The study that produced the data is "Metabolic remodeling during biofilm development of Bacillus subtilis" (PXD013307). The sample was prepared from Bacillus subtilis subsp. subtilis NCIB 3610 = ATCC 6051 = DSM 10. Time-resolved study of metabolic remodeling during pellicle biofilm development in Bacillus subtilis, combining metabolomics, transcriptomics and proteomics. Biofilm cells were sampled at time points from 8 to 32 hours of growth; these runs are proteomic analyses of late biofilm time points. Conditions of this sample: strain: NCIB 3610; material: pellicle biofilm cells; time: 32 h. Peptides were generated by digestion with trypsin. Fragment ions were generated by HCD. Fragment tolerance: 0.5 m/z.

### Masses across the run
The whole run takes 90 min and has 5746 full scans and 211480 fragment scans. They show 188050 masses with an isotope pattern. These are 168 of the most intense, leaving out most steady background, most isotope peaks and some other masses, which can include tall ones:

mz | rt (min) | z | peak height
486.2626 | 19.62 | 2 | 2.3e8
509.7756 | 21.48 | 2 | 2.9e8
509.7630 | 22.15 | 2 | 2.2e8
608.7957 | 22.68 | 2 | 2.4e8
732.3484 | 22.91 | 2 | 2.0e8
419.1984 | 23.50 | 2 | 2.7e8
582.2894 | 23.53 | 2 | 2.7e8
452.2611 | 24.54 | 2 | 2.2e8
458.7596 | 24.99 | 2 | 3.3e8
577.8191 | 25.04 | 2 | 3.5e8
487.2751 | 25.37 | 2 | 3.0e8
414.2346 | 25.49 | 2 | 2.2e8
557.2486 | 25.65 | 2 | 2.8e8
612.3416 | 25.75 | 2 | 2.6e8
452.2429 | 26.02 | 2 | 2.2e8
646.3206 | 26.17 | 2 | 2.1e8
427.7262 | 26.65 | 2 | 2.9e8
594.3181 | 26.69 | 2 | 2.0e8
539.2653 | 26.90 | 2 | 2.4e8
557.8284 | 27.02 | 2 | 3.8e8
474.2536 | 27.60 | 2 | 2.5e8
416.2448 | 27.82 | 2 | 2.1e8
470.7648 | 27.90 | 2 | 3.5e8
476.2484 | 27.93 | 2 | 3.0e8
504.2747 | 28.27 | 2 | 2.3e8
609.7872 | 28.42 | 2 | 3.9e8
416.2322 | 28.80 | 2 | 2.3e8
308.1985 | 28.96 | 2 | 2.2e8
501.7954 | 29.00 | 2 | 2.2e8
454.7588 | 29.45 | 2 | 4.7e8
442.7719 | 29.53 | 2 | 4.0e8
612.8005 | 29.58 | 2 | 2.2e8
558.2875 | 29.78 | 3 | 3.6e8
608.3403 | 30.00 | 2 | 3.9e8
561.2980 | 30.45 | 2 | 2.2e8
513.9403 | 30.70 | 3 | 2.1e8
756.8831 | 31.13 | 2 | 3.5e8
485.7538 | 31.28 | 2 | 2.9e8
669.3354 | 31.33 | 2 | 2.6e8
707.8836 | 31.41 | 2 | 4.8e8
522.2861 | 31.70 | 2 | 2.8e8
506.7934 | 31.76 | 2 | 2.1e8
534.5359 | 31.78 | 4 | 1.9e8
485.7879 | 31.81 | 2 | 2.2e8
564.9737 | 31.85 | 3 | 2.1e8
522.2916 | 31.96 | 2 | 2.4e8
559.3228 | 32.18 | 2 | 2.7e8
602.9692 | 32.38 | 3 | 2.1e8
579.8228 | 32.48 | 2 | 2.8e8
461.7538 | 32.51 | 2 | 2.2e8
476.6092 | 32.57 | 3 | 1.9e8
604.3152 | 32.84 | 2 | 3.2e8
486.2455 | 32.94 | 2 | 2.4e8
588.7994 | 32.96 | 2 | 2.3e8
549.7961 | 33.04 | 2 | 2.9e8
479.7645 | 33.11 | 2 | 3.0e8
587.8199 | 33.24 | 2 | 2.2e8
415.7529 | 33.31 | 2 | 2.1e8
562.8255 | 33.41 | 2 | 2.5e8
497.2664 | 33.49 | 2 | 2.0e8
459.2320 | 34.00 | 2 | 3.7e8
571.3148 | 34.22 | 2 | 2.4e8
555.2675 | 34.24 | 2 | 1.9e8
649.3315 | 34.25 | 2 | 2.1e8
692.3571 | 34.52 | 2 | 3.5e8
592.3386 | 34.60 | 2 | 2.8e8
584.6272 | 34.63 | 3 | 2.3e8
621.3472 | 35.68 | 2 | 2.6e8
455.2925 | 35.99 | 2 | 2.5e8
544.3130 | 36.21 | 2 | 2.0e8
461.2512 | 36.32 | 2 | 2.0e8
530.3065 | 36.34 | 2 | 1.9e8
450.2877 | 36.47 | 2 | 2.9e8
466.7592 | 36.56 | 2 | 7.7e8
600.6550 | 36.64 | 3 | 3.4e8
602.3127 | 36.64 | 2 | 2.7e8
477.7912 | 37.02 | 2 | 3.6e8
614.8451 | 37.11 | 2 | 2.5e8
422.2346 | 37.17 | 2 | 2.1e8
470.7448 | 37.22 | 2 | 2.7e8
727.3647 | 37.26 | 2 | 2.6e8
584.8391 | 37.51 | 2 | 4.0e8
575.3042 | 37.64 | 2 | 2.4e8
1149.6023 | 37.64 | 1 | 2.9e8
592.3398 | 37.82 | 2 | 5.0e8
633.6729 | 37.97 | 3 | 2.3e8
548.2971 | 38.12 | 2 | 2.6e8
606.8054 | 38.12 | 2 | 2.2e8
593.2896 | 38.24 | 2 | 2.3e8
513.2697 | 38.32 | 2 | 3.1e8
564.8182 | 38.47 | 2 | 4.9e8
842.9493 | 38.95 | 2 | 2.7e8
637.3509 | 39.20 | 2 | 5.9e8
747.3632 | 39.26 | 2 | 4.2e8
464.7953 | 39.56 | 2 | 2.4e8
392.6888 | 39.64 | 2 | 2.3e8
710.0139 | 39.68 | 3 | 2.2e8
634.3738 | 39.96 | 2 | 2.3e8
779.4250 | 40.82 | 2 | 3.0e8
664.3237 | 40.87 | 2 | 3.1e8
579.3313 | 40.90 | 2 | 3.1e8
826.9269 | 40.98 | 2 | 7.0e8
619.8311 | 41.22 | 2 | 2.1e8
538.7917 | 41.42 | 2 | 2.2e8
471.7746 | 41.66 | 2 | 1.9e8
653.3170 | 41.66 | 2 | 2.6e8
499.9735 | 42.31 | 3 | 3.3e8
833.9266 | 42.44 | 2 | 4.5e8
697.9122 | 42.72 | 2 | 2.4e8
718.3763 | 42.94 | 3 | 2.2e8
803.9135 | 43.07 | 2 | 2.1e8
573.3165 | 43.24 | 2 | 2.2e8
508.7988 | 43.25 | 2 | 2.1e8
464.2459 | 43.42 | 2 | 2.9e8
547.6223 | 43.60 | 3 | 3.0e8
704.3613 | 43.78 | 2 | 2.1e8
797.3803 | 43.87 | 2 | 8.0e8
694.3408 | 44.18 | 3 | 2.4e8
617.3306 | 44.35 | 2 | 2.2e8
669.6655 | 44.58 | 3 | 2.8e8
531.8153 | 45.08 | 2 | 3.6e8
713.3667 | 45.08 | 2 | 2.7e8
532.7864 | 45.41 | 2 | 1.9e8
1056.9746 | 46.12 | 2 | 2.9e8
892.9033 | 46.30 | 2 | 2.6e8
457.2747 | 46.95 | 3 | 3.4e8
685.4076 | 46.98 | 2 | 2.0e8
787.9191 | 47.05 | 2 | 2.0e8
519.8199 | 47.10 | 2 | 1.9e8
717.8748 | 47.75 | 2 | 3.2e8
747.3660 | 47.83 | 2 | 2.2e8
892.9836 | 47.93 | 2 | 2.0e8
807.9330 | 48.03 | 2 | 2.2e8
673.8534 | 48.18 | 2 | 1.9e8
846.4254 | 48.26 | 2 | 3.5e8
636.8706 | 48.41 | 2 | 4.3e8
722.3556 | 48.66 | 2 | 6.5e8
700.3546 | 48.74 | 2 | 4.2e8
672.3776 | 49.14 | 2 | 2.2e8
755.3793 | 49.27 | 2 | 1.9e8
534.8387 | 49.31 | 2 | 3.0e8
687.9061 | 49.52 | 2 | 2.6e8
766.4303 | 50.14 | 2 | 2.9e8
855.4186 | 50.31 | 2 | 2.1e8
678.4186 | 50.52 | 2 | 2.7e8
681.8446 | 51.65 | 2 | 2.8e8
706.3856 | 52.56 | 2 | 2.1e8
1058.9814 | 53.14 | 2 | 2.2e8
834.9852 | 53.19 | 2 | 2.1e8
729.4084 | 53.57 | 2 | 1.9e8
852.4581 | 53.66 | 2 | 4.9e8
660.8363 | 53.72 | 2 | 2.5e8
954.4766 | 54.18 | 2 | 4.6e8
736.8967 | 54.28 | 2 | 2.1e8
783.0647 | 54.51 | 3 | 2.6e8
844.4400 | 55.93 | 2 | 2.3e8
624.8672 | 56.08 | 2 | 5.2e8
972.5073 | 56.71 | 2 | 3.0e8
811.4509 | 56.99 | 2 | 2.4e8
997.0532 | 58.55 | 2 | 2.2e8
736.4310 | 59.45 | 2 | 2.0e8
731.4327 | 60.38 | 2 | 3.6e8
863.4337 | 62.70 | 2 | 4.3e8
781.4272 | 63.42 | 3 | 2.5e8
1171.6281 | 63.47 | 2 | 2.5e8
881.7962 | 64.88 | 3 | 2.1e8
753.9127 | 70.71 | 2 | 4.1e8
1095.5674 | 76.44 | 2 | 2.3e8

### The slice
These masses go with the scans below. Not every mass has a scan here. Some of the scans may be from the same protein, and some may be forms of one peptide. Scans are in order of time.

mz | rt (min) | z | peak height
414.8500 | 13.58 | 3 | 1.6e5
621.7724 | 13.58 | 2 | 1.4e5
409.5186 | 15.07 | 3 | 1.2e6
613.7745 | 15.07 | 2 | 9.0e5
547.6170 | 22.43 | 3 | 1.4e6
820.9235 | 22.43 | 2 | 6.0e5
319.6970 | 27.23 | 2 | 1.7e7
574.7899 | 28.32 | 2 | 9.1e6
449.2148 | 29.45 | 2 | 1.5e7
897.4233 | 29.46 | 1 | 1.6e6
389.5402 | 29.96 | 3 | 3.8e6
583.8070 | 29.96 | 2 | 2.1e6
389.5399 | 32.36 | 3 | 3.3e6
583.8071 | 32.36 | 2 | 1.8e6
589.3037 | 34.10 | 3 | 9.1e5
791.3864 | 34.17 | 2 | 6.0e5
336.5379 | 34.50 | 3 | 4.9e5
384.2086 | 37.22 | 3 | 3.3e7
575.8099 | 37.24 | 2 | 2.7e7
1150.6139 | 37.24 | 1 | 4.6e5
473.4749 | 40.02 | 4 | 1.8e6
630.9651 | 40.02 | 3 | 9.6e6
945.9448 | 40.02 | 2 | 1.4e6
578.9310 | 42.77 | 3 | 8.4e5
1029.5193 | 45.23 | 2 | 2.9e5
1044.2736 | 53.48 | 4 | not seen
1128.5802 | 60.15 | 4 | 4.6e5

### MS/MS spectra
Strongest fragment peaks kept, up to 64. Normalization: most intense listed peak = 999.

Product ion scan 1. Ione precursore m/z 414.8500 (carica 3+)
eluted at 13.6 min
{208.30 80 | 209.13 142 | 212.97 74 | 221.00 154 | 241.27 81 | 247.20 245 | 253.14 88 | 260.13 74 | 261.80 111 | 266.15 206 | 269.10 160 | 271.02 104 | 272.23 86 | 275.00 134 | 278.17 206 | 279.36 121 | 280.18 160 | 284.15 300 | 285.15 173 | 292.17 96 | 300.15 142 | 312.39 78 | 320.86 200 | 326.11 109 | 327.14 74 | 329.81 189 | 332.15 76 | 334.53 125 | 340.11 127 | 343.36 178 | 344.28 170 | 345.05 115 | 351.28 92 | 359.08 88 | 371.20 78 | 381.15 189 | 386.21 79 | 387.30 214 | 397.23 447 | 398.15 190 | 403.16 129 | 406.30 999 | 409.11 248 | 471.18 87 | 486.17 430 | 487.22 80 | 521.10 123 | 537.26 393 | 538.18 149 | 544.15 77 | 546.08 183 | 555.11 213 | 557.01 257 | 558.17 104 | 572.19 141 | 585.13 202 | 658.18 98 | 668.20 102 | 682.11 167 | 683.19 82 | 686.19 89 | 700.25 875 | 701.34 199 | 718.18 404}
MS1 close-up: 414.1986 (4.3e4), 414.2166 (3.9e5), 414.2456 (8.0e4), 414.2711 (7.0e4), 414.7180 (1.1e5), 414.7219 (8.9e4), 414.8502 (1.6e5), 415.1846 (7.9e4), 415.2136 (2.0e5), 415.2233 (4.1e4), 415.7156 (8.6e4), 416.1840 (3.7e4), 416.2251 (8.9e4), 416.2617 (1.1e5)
ID: HM(ox)EGNTAAHMK, 98%
Identified fragments: 260.13 (y2-H2O), 278.17 (y2), 284.15 (b5-H2O^2), 329.81 (y6^2), 386.21 (a3), 397.23 (y3-H2O), 471.18 (b4), 486.17 (y4), 487.22 (y4 isotope), 544.15 (y10-H2O^2), 585.13 (b5), 658.18 (y6), 686.19 (b6)

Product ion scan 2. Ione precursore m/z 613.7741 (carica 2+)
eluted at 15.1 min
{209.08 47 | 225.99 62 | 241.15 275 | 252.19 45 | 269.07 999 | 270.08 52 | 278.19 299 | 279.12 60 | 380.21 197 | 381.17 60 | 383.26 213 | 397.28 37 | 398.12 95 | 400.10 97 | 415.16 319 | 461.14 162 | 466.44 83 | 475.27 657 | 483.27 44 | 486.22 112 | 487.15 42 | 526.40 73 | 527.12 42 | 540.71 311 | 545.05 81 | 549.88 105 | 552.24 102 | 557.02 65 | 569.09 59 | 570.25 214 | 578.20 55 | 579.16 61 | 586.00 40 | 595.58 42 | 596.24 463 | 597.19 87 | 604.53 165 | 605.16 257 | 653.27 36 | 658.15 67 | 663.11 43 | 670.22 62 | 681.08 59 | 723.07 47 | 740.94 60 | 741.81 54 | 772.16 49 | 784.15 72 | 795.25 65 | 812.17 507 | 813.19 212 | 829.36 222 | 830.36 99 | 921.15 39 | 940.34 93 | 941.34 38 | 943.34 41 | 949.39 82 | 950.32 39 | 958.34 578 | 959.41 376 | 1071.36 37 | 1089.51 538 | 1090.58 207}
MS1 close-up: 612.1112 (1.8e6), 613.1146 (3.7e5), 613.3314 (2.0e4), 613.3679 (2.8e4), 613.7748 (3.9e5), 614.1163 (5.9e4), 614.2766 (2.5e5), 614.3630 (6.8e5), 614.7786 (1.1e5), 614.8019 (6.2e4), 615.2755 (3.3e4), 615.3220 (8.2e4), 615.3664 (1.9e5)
Compared with scan 1, this peptide measures about 15.99 Da lighter. Shared peaks include scan 1's y2 and y4. Moved by the same mass: scan 1's b5 to 569.09, b6 to 670.22.
ID: HMEGNTAAHMK, 99%
Identified fragments: 241.15 (a2), 269.07 (b2), 278.19 (y2), 380.21 (b3-H2O), 381.17 (b3-H2O isotope), 398.12 (b3), 415.16 (y3), 475.27 (b9^2), 486.22 (y4), 487.15 (y4 isotope), 540.71 (b10^2), 552.24 (b5-NH3), 569.09 (b5), 653.27 (b6-NH3), 670.22 (b6), 795.25 (b8-NH3), 812.17 (b8), 813.19 (b8 isotope), 829.36 (y8), 830.36 (y8 isotope), 940.34 (y9-H2O), 949.39 (b9), 950.32 (b9 isotope), 958.34 (y9), 959.41 (y9 isotope), 1071.36 (y10-H2O), 1089.51 (y10), 1090.58 (y10 isotope)

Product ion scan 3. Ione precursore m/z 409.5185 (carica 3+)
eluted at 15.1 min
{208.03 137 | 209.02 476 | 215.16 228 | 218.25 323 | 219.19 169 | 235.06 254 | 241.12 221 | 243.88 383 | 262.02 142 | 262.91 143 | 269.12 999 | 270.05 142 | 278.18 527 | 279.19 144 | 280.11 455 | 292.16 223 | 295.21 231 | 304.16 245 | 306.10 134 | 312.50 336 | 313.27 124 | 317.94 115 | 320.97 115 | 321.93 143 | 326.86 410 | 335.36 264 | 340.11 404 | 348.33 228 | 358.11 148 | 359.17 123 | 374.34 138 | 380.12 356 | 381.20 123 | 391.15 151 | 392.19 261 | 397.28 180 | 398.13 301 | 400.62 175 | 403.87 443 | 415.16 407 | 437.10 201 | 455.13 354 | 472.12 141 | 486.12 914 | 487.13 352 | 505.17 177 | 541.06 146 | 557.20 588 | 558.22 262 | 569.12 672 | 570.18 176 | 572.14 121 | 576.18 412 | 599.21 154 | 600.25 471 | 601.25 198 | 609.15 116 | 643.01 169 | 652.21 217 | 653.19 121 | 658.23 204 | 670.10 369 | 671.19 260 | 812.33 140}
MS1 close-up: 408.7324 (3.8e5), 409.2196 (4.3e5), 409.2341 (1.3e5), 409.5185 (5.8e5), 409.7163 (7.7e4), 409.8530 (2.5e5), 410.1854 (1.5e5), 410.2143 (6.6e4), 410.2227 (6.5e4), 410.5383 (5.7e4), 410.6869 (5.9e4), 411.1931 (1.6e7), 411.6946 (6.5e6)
The same neutral mass as scan 2, in a different charge state and at about the same time. Recurring here: scan 2's b2, b3, b5, b8, y2, y3 and y4.
ID: HMEGNTAAHMK, 99%
Identified fragments: 269.12 (b2), 278.18 (y2), 380.12 (b3-H2O), 381.20 (b3-H2O isotope), 398.13 (b3), 415.16 (y3), 437.10 (b4-H2O), 455.13 (b4), 486.12 (y4), 487.13 (y4 isotope), 557.20 (y5), 558.22 (y5 isotope), 569.12 (b5), 570.18 (b5 isotope), 652.21 (b6-H2O), 653.19 (b6-H2O isotope), 658.23 (y6), 812.33 (b8)

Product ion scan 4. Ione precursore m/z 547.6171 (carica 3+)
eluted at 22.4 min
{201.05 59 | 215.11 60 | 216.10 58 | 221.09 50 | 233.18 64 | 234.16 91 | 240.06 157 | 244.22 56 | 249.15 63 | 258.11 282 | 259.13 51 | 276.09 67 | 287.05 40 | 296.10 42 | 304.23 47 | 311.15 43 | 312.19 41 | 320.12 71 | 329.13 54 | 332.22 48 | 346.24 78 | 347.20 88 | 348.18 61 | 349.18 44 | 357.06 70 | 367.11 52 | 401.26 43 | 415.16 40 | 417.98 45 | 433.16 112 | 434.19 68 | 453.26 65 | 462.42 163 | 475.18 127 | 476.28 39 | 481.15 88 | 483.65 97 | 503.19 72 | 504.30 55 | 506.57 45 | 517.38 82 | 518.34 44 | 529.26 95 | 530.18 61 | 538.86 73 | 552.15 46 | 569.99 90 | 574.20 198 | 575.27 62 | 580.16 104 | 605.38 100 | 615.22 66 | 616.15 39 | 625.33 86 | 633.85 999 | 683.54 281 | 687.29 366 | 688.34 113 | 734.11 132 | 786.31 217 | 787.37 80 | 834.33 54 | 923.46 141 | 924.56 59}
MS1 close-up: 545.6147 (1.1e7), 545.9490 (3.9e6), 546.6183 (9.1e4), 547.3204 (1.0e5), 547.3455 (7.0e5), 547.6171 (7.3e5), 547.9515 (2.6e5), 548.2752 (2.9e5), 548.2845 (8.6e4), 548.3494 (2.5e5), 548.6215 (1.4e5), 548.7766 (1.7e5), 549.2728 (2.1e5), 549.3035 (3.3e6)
ID: SSTVGASQHVIVENGR, 99%
Identified fragments: 258.11 (b3-H2O), 276.09 (b3), 329.13 (y3-NH3), 346.24 (y3), 462.42 (y8^2), 475.18 (y4), 476.28 (y4 isotope), 503.19 (b6), 517.38 (y9-H2O^2), 569.99 (y10^2), 574.20 (y5), 575.27 (y5 isotope), 605.38 (y11^2), 633.85 (y12^2), 683.54 (y13^2), 687.29 (y6), 688.34 (y6 isotope), 734.11 (y14^2 or b15^2), 786.31 (y7), 787.37 (y7 isotope), 923.46 (y8), 924.56 (y8 isotope)

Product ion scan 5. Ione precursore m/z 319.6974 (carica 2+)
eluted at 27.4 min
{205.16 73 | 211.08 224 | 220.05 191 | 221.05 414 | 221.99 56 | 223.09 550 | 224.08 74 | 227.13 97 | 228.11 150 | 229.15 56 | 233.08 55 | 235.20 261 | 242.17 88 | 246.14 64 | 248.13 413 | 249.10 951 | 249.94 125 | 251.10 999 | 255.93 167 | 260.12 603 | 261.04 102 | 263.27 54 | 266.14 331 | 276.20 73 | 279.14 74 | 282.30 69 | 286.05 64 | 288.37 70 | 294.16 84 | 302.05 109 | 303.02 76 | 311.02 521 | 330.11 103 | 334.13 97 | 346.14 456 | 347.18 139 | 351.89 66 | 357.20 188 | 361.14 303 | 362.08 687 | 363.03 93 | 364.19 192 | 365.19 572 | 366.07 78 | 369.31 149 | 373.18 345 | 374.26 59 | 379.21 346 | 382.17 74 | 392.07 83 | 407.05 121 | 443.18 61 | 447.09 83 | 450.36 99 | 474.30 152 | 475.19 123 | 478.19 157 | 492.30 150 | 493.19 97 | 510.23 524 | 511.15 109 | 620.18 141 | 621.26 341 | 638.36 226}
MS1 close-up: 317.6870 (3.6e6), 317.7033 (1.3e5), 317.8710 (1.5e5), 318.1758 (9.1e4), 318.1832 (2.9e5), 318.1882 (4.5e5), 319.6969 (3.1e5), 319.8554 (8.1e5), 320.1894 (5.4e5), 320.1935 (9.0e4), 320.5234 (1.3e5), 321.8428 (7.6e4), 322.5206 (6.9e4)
ID: unassigned

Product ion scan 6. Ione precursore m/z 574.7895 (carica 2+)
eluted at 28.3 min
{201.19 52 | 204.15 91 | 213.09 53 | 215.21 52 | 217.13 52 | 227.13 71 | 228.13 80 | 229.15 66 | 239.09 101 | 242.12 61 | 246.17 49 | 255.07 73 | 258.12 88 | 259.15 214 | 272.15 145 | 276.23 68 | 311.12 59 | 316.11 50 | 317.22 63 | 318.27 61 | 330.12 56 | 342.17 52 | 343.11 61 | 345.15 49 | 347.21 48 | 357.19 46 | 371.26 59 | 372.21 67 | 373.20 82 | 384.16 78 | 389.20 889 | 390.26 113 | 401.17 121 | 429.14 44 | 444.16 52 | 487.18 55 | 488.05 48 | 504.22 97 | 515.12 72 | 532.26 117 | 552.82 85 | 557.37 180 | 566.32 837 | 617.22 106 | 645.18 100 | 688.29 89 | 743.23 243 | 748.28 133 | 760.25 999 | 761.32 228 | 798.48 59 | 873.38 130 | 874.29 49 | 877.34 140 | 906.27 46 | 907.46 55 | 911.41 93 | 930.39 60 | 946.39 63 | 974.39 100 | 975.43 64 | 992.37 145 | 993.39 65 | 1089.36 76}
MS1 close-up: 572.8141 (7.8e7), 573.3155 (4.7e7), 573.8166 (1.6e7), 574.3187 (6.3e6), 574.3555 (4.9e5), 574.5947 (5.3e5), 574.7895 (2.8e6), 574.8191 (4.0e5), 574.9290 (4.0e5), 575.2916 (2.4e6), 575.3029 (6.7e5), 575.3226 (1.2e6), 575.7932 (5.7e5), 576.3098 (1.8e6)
ID: RDEMIDITR, 99%
Identified fragments: 255.07 (b2-NH3), 258.12 (y2-H2O), 259.15 (y2-NH3), 272.15 (b2), 276.23 (y2), 371.26 (y3-H2O), 373.20 (a3), 384.16 (b3-NH3), 389.20 (y3), 390.26 (y3 isotope), 401.17 (b3), 487.18 (y4-NH3), 504.22 (y4), 515.12 (b4-NH3), 532.26 (b4), 617.22 (y5), 645.18 (b5), 743.23 (b6-NH3), 748.28 (y6), 760.25 (b6), 761.32 (b6 isotope), 873.38 (b7), 874.29 (b7 isotope), 877.34 (y7), 946.39 (a8), 974.39 (b8), 992.37 (y8), 993.39 (y8 isotope)

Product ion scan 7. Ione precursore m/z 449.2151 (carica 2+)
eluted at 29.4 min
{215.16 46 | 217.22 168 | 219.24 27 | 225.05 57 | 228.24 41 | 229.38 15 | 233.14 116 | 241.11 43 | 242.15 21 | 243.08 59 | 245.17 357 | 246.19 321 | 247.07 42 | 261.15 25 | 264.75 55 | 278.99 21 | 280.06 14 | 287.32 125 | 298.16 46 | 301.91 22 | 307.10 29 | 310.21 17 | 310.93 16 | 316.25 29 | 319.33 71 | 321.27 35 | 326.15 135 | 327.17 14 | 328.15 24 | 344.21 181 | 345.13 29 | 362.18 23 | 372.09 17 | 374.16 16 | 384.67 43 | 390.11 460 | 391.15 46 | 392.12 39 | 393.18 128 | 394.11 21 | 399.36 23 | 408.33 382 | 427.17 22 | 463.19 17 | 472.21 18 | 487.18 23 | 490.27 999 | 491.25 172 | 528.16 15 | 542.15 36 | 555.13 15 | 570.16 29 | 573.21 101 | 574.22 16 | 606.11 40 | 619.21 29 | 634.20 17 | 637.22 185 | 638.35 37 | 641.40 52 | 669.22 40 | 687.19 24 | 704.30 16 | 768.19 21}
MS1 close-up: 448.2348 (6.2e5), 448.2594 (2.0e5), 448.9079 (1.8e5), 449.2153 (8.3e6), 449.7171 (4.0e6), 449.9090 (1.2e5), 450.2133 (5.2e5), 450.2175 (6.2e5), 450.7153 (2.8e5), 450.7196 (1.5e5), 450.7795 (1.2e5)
ID: EMM(ox)PFVK, 99%
Identified fragments: 228.24 (y2-H2O), 233.14 (a2), 243.08 (b2-H2O), 261.15 (b2), 384.67 (y6^2), 390.11 (b3-H2O), 391.15 (b3-H2O isotope), 393.18 (y3), 394.11 (y3 isotope), 487.18 (b4-H2O), 490.27 (y4), 491.25 (y4 isotope), 637.22 (y5), 638.35 (y5 isotope)

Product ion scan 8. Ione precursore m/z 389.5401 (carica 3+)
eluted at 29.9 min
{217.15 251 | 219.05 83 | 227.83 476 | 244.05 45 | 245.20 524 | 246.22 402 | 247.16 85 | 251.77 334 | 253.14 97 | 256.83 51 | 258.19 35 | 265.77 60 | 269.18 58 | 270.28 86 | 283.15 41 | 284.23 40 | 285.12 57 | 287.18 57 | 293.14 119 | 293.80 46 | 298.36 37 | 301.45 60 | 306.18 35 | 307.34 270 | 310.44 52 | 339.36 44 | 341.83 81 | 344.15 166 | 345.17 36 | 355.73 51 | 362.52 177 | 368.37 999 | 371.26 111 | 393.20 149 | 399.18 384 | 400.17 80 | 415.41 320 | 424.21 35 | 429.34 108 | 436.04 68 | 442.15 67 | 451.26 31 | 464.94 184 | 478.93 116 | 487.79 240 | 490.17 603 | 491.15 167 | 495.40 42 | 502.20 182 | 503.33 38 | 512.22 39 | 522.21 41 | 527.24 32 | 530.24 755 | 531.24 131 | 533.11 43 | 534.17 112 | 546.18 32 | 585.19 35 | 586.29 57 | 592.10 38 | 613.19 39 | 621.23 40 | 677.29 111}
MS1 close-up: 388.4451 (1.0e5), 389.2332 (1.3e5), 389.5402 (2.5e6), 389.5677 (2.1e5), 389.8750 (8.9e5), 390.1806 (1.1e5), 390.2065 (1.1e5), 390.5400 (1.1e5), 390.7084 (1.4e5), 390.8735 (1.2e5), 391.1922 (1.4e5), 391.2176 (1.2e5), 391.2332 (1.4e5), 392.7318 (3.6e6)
Against scan 7, this peptide measures about 269.18 Da heavier. Recurring here: scan 7's y3 and y4. Shifted by that mass: scan 7's b2 to 530.24 (b4 here).
ID: LREMM(ox)PFVK, 80%; alternatively LREM(ox)MPFVK, 15%
Too few site-determining ions to place the modification firmly.
Identified fragments (first sequence): 253.14 (b2-NH3), 270.28 (b2), 371.26 (a3), 393.20 (y3), 399.18 (b3), 400.17 (b3 isotope), 490.17 (y4), 491.15 (y4 isotope), 512.22 (b4-H2O), 527.24 (y8^2), 530.24 (b4), 531.24 (b4 isotope), 677.29 (b5)

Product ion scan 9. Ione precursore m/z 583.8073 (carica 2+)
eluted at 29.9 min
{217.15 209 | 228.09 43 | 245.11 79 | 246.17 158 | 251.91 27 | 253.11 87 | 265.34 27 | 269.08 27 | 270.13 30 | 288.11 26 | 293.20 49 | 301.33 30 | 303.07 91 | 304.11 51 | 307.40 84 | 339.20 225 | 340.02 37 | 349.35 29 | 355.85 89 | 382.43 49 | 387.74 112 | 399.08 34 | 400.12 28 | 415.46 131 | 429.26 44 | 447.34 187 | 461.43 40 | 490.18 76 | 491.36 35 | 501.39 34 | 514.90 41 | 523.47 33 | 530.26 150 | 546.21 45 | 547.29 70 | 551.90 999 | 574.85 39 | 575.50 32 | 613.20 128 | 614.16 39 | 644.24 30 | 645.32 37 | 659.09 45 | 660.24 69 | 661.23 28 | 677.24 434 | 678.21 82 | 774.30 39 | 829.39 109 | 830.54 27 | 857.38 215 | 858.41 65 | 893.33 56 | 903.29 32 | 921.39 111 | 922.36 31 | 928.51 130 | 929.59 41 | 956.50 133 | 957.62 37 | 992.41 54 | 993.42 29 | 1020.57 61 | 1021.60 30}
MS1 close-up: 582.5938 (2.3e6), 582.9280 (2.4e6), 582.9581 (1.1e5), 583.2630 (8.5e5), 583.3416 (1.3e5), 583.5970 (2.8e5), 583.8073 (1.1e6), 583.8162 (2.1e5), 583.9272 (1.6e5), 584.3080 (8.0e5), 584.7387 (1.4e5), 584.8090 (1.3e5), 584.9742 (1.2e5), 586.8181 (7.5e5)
ID: LREMM(ox)PFVK, 50%; alternatively LREM(ox)MPFVK, 45%
Too few site-determining ions to place the modification firmly.
Identified fragments (first sequence): 228.09 (y2-H2O), 246.17 (y2), 253.11 (b2-NH3), 270.13 (b2), 339.20 (b5^2), 387.74 (b6^2), 490.18 (y4), 530.26 (b4), 660.24 (b5-NH3), 661.23 (b5-NH3 isotope), 677.24 (b5), 678.21 (b5 isotope), 774.30 (b6), 903.29 (b7-H2O), 921.39 (b7), 922.36 (b7 isotope), 1020.57 (b8), 1021.60 (b8 isotope)

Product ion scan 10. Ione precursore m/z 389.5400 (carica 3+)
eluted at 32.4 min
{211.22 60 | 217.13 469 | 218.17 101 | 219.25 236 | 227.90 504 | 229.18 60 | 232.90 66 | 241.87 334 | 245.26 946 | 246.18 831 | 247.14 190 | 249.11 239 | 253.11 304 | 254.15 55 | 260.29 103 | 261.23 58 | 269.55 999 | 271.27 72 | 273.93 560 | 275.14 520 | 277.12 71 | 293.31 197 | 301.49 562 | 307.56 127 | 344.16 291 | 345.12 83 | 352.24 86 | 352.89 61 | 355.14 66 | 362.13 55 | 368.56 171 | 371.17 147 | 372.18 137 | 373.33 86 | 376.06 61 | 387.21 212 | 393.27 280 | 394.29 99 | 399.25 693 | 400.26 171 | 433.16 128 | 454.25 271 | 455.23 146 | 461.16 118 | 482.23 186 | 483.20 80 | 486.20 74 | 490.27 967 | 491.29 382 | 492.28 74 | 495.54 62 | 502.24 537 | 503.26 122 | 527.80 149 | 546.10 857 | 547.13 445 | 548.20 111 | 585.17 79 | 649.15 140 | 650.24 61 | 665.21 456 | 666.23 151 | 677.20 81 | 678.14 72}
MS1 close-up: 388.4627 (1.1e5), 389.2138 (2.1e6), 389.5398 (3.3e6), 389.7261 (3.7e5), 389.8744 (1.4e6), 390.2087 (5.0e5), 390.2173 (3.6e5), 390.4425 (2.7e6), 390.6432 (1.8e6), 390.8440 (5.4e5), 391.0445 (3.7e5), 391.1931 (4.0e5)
ID: LREM(ox)MPFVK, 75%; alternatively LREMM(ox)PFVK, 10%
Too few site-determining ions to place the modification firmly.
Identified fragments (first sequence): 229.18 (y2-NH3), 273.93 (b4^2), 371.17 (a3), 393.27 (y3), 394.29 (y3 isotope), 399.25 (b3), 400.26 (b3 isotope), 461.16 (b7^2), 490.27 (y4), 491.29 (y4 isotope)

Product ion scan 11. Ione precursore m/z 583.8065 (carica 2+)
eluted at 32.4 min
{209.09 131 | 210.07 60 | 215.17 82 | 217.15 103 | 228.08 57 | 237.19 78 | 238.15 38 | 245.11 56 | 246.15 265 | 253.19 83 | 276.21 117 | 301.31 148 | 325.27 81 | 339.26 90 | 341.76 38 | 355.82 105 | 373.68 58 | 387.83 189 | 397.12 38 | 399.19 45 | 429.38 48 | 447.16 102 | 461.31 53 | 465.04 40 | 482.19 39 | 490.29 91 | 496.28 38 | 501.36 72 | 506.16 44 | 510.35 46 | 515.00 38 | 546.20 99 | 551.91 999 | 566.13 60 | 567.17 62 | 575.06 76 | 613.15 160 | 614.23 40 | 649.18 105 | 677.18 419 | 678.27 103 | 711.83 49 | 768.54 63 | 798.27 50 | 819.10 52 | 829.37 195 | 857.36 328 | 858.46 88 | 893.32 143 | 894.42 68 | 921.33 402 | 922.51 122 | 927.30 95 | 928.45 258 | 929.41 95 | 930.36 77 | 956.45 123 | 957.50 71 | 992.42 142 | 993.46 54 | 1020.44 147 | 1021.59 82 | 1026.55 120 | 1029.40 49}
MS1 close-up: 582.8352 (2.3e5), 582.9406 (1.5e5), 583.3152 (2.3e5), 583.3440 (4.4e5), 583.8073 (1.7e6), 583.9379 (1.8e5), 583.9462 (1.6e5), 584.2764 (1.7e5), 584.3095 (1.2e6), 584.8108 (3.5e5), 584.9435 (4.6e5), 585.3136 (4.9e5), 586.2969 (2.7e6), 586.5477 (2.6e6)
ID: LREM(ox)MPFVK, 85%; alternatively LREMM(ox)PFVK, 10%
Too few site-determining ions to place the modification firmly.
Identified fragments (first sequence): 228.08 (y2-H2O), 246.15 (y2), 253.19 (b2-NH3), 339.26 (b5^2), 387.83 (b6^2), 399.19 (b3), 490.29 (y4), 546.20 (b4), 677.18 (b5), 678.27 (b5 isotope), 921.33 (b7), 922.51 (b7 isotope), 992.42 (a8), 1020.44 (b8), 1021.59 (b8 isotope)

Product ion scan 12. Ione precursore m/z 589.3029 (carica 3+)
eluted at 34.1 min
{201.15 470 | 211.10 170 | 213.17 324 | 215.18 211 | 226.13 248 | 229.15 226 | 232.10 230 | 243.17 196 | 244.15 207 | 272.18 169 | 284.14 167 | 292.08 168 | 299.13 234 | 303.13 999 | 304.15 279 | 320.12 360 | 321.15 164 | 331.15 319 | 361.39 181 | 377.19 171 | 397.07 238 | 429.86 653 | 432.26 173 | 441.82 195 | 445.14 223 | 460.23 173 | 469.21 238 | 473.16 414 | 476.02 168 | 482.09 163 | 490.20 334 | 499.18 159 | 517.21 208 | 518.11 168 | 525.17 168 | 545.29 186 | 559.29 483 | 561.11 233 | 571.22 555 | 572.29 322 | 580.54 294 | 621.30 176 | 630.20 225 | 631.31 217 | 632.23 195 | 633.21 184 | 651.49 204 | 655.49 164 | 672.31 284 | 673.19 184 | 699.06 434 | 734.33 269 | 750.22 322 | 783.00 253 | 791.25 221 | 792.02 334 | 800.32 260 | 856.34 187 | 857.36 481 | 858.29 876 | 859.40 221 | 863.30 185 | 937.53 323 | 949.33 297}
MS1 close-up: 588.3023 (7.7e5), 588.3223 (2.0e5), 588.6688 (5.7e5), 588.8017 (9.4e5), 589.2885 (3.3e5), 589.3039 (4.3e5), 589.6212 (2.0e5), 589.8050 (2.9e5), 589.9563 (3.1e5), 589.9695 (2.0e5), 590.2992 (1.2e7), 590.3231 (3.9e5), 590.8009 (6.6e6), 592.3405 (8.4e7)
ID: AINASENEHQIEVVGR, 99%
Identified fragments: 232.10 (y2), 299.13 (b3), 331.15 (y3), 469.21 (y8^2), 490.20 (y13^3), 559.29 (y5), 655.49 (y11^2), 672.31 (y6), 699.06 (y12^2), 734.33 (y13^2), 791.25 (y14^2), 800.32 (y7), 937.53 (y8)

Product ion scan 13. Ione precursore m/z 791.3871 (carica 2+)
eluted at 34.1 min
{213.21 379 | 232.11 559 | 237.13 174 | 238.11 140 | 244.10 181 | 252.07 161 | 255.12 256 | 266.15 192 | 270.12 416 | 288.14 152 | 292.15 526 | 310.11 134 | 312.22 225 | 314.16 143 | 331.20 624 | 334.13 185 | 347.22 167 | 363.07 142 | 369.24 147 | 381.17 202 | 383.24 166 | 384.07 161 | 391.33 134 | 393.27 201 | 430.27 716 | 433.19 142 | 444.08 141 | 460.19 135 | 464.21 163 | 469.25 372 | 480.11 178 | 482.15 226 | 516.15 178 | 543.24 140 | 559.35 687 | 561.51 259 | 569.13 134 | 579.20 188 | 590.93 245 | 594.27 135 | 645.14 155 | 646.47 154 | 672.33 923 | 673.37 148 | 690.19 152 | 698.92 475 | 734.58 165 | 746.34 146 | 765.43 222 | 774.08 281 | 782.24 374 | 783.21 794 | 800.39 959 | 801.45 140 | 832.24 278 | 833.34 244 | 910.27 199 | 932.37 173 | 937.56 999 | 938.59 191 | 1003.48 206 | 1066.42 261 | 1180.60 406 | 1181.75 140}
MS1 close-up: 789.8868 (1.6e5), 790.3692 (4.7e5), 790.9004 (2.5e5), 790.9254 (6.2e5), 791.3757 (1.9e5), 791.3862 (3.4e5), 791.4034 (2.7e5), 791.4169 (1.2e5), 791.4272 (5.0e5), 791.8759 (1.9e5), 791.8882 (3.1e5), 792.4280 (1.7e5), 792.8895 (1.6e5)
Against scan 12, the neutral mass is about 184.13 Da lighter. Shared peaks include that scan's y3, y5, y6, y7, y8, y8^2, y12^2 and y13^2.
ID: NASENEHQIEVVGR, 99%
Identified fragments: 232.11 (y2), 255.12 (b3-H2O), 314.16 (y3-NH3), 331.20 (y3), 430.27 (y4), 469.25 (y8^2), 516.15 (b5), 559.35 (y5), 590.93 (y10^2), 645.14 (b6), 672.33 (y6), 673.37 (y6 isotope), 698.92 (y12^2), 734.58 (y13^2), 800.39 (y7), 801.45 (y7 isotope), 910.27 (b8), 937.56 (y8), 938.59 (y8 isotope), 1066.42 (y9), 1180.60 (y10), 1181.75 (y10 isotope)

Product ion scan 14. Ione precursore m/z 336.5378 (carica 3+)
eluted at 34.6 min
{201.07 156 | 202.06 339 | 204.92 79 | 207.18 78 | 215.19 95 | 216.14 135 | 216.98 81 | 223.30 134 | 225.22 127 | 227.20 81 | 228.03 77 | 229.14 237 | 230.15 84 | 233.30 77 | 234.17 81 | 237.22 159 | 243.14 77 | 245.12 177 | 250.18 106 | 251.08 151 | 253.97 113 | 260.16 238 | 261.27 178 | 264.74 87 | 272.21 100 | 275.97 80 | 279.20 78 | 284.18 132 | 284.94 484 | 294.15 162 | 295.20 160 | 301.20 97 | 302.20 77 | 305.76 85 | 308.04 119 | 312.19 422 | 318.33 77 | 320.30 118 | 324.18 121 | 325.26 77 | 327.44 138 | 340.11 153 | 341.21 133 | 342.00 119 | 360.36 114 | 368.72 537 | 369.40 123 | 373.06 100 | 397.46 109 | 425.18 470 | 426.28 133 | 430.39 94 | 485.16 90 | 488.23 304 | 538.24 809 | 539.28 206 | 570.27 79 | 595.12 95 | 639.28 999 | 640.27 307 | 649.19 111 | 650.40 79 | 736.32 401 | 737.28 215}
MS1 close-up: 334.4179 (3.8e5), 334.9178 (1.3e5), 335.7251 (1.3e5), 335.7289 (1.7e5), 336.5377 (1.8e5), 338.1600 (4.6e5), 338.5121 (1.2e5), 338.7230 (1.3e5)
ID: ASLPTLLHR, 98%
Identified fragments: 312.19 (y2), 320.30 (y5^2), 368.72 (y6^2), 425.18 (y3), 426.28 (y3 isotope), 538.24 (y4), 539.28 (y4 isotope), 639.28 (y5), 640.27 (y5 isotope), 736.32 (y6), 737.28 (y6 isotope)

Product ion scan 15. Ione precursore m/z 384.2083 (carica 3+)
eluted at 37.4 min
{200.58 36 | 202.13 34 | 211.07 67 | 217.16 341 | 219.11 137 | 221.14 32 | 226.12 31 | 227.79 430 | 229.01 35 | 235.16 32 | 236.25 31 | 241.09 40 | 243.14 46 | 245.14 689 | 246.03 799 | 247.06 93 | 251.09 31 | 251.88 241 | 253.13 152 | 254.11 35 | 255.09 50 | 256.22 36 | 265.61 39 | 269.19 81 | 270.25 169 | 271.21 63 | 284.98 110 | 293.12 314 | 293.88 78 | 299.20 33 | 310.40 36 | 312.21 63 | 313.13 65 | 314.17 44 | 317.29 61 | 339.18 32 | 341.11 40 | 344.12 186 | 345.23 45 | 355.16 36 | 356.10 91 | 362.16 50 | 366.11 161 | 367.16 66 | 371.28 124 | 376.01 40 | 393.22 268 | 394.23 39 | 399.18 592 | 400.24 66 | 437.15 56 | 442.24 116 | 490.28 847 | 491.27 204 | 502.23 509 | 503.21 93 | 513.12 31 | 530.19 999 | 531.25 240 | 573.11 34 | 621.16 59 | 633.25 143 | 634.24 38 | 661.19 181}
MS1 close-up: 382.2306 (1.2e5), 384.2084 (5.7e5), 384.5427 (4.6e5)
Relative to scan 11, the neutral mass is about 16.00 Da lighter. Shared peaks include scan 11's b3, y2 and y4. Moved by the same mass: that scan's b4 to 530.19, b5 to 661.19.
ID: LREMMPFVK, 99%
Identified fragments: 246.03 (y2), 265.61 (b4^2), 270.25 (b2), 393.22 (y3), 394.23 (y3 isotope), 399.18 (b3), 400.24 (b3 isotope), 490.28 (y4), 491.27 (y4 isotope), 530.19 (b4), 531.25 (b4 isotope), 661.19 (b5)

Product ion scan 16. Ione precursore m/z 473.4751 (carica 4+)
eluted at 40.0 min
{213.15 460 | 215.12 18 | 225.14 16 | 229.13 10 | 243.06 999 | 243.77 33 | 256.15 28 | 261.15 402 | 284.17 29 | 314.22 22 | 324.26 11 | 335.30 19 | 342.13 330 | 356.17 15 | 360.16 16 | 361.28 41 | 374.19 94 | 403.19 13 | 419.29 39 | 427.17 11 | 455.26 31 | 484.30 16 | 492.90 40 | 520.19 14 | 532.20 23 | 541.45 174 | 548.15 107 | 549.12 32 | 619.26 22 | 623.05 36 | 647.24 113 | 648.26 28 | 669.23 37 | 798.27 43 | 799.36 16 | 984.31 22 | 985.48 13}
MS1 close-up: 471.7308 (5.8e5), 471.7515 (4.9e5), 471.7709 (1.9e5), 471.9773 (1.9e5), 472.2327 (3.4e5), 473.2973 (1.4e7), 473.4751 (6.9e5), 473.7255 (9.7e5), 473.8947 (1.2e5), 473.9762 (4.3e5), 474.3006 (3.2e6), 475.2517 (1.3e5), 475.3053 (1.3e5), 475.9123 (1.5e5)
ID: RFDEVYPWEHELDR, 99%
Identified fragments: 361.28 (y8^3), 403.19 (y3), 419.29 (b3), 492.90 (y7^2), 532.20 (y4), 541.45 (y8^2), 548.15 (b4), 549.12 (b4 isotope), 619.26 (a5), 623.05 (y9^2), 647.24 (b5), 648.26 (b5 isotope), 669.23 (y5), 798.27 (y6), 799.36 (y6 isotope), 984.31 (y7), 985.48 (y7 isotope)

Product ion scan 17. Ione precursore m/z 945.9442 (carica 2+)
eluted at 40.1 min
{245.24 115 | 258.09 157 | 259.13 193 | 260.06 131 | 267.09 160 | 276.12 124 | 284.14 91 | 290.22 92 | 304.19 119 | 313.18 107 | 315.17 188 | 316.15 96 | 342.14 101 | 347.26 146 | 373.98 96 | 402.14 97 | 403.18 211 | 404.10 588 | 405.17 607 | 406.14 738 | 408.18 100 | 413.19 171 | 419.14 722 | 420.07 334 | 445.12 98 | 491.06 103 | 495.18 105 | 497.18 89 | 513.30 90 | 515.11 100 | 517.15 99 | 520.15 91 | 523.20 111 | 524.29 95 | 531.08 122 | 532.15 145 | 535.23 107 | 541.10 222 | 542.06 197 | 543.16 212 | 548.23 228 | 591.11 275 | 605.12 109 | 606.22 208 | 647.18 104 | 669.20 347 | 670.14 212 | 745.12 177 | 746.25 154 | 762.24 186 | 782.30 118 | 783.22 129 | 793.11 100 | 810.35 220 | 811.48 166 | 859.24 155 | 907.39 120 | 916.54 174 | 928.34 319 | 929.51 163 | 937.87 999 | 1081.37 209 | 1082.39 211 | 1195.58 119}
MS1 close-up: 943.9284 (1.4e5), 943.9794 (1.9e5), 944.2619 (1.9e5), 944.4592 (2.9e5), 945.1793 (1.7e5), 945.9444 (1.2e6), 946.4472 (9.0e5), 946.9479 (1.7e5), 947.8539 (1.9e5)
Same neutral mass as scan 16, at another charge and at about the same time. Recurring here: that scan's b3, b4, b5, y3, y4 and y5.
ID: RFDEVYPWEHELDR, 99%
Identified fragments: 276.12 (a2), 290.22 (y2), 304.19 (b2), 402.14 (b3-NH3), 403.18 (y3), 419.14 (b3), 520.15 (a4), 531.08 (b4-NH3), 532.15 (y4), 548.23 (b4), 647.18 (b5), 669.20 (y5), 782.30 (a6), 810.35 (b6), 907.39 (b7), 937.87 (precursor-NH3^2), 1081.37 (y8)

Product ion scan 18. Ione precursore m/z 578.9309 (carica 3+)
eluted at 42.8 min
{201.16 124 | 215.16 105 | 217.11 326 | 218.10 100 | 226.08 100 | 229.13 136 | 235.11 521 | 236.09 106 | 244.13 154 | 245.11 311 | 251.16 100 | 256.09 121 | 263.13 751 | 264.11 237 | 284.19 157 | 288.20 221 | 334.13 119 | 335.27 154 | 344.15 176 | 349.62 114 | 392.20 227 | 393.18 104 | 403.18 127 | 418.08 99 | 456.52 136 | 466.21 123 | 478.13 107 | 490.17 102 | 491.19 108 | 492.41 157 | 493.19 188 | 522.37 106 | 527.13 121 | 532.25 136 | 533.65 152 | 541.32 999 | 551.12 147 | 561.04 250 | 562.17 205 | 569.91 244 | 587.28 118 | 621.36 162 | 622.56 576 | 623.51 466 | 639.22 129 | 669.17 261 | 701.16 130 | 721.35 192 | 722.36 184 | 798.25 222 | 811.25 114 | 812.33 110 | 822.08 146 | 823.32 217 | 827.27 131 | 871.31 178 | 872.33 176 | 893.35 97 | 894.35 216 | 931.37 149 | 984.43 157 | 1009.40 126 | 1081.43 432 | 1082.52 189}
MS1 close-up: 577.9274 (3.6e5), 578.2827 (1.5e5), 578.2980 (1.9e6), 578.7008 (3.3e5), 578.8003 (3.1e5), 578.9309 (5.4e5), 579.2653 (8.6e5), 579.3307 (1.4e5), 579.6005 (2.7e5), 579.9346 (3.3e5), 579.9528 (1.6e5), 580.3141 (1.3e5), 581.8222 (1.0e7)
Compared with scan 16, this peptide measures about 156.10 Da lighter. Recurring here: that scan's y3, y4, y5, y6, y7, y8^2 and y9^2. Moved by the same mass: scan 16's b3 to 263.13 (b2 here), b4 to 392.20 (b3 here), b5 to 491.19 (b4 here).
ID: FDEVYPWEHELDR, 99%
Identified fragments: 235.11 (a2), 245.11 (b2-H2O), 263.13 (b2), 335.27 (y5^2), 392.20 (b3), 403.18 (y3), 491.19 (b4), 532.25 (y4), 533.65 (b8^2), 541.32 (y8^2), 622.56 (y9^2), 669.17 (y5), 798.25 (y6), 984.43 (y7), 1081.43 (y8), 1082.52 (y8 isotope)

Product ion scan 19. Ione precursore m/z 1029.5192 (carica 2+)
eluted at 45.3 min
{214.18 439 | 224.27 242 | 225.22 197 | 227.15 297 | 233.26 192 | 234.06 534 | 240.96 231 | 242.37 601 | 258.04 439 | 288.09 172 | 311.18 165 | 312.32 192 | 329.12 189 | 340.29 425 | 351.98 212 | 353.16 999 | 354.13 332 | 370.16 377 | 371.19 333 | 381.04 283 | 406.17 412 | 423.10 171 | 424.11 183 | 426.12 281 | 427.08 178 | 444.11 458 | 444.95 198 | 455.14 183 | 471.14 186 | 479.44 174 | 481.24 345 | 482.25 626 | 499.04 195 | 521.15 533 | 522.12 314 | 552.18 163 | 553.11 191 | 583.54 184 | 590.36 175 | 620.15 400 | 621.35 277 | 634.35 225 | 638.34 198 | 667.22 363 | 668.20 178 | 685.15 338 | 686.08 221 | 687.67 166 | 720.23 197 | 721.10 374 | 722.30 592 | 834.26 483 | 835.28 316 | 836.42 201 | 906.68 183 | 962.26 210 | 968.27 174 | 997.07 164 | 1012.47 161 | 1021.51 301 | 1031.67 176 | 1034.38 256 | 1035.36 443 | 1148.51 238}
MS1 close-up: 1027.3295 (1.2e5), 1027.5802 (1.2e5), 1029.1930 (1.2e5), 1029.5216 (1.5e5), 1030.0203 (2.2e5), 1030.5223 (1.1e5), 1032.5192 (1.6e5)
ID: QLQEADPELTVLTVDGDSK, 99%
Identified fragments: 214.18 (a2), 234.06 (y2), 351.98 (b3-H2O), 353.16 (b3-NH3), 354.13 (b3-NH3 isotope), 370.16 (b3), 406.17 (y4), 471.14 (a4), 481.24 (b4-H2O), 499.04 (b4), 521.15 (y5), 552.18 (b5-H2O), 553.11 (b5-NH3), 620.15 (y6), 667.22 (b6-H2O), 685.15 (b6), 721.10 (y7), 834.26 (y8), 835.28 (y8 isotope), 1034.38 (y10)

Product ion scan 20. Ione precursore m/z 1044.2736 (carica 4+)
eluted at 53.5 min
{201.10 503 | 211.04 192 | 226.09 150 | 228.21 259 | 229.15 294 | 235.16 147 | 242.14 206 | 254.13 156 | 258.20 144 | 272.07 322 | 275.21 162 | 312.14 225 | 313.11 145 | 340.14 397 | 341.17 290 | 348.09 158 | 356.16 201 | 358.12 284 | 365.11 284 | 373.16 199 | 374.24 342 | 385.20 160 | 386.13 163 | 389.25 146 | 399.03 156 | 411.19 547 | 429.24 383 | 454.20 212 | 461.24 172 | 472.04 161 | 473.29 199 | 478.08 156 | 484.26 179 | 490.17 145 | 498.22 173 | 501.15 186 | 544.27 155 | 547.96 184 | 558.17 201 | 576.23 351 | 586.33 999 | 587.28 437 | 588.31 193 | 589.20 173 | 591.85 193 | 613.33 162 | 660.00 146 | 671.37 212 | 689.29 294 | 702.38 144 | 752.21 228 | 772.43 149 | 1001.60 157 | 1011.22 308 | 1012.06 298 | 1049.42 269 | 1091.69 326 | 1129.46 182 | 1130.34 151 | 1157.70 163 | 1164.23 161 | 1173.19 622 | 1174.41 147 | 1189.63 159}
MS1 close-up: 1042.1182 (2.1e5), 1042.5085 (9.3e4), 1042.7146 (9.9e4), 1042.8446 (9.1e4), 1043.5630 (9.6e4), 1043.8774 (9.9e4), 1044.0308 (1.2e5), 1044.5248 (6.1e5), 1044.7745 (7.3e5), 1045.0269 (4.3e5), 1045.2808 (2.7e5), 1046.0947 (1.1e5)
ID: EVEAFLQETGITSGAALIYC(cam)PHTTAGITINENADPDVKK, 45%; alternatively EVEAFLQETGLTSGAALIYC(cam)PHTTAGITINENADPDVKK, 45%
The I/L forms fit the peaks equally well.
Identified fragments (first sequence): 201.10 (a2), 211.04 (b2-H2O), 229.15 (b2), 258.20 (y2-NH3), 275.21 (y2), 340.14 (b3-H2O), 358.12 (b3), 374.24 (y3), 411.19 (b4-H2O), 429.24 (b4), 576.23 (b5), 586.33 (y5), 587.28 (y5 isotope), 671.37 (b6-H2O), 689.29 (b6), 772.43 (y7), 1011.22 (y19^2), 1129.46 (y10), 1130.34 (y10 isotope), 1189.63 (a11)

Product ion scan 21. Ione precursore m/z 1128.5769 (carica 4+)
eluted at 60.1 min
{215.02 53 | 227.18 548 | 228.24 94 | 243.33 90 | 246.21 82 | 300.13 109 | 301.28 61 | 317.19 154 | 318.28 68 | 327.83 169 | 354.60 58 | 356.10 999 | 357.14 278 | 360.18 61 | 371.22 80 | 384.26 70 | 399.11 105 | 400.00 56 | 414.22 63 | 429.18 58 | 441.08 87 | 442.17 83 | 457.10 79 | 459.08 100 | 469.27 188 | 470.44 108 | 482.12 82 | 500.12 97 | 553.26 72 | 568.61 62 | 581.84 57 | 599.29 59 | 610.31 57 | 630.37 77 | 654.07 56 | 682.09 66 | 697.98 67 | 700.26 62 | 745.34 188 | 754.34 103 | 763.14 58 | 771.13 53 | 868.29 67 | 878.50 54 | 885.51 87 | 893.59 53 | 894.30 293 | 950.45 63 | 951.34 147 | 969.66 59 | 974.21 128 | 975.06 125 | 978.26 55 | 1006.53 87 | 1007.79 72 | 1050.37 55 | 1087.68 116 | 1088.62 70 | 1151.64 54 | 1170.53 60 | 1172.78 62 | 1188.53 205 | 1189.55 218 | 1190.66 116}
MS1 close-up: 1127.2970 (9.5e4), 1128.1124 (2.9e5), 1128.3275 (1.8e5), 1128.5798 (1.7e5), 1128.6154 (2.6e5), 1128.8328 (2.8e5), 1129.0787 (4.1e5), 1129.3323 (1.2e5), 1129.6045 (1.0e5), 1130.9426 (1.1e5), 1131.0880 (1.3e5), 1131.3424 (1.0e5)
ID: no confident match

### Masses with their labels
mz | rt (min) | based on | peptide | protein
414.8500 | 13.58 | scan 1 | HM(ox)EGNTAAHMK | yugU
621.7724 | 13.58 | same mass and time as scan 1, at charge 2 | HM(ox)EGNTAAHMK | yugU
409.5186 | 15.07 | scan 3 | HMEGNTAAHMK | yugU
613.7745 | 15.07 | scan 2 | HMEGNTAAHMK | yugU
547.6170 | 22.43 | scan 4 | SSTVGASQHVIVENGR | yugU
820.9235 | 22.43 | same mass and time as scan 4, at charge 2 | SSTVGASQHVIVENGR | yugU
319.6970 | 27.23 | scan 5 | unlabelled | -
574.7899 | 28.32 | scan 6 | RDEMIDITR | yugU
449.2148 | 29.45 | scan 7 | EMM(ox)PFVK | ilvC
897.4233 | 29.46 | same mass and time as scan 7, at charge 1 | EMM(ox)PFVK | ilvC
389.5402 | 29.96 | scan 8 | LREMM(ox)PFVK (site uncertain) | ilvC
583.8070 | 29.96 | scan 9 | LREMM(ox)PFVK (site uncertain) | ilvC
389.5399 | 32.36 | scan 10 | LREM(ox)MPFVK (site uncertain) | ilvC
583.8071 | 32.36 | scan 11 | LREM(ox)MPFVK (site uncertain) | ilvC
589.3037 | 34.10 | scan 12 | AINASENEHQIEVVGR | ilvC
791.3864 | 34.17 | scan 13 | NASENEHQIEVVGR | ilvC
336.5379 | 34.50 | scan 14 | ASLPTLLHR | dgk
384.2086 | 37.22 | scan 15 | LREMMPFVK | ilvC
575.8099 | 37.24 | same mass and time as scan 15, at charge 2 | LREMMPFVK | ilvC
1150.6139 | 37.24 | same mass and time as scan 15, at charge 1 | LREMMPFVK | ilvC
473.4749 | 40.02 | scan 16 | RFDEVYPWEHELDR | yugU
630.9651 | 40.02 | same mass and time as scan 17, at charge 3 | RFDEVYPWEHELDR | yugU
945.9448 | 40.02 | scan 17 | RFDEVYPWEHELDR | yugU
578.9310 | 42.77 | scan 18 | FDEVYPWEHELDR | yugU
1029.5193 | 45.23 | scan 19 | QLQEADPELTVLTVDGDSK | dgk
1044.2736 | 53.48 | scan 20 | EVEAFLQETGITSGAALIYC(cam)PHTTAGITINENADPDVKK (I or L uncertain) | yugU
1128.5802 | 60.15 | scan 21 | unlabelled | -

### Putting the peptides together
- Scans 1, 2, 3, 4, 6, 16, 17, 18 and 20: 6 peptides of UPF0047 protein YugU (yugU, O05243). These scans cover residues 12-59 and 64-104 of its 132 residues.
- Scans 7, 8, 9, 10, 11, 12, 13 and 15: 4 peptides of Ketol-acid reductoisomerase (NADP(+)) (ilvC, P37253). These scans cover residues 303-318 and 320-328 of its 342 residues.
- Scans 14 and 19: 2 peptides of Deoxyguanosine kinase (dgk, P37530). These scans cover residues 130-138 and 168-186 of its 207 residues.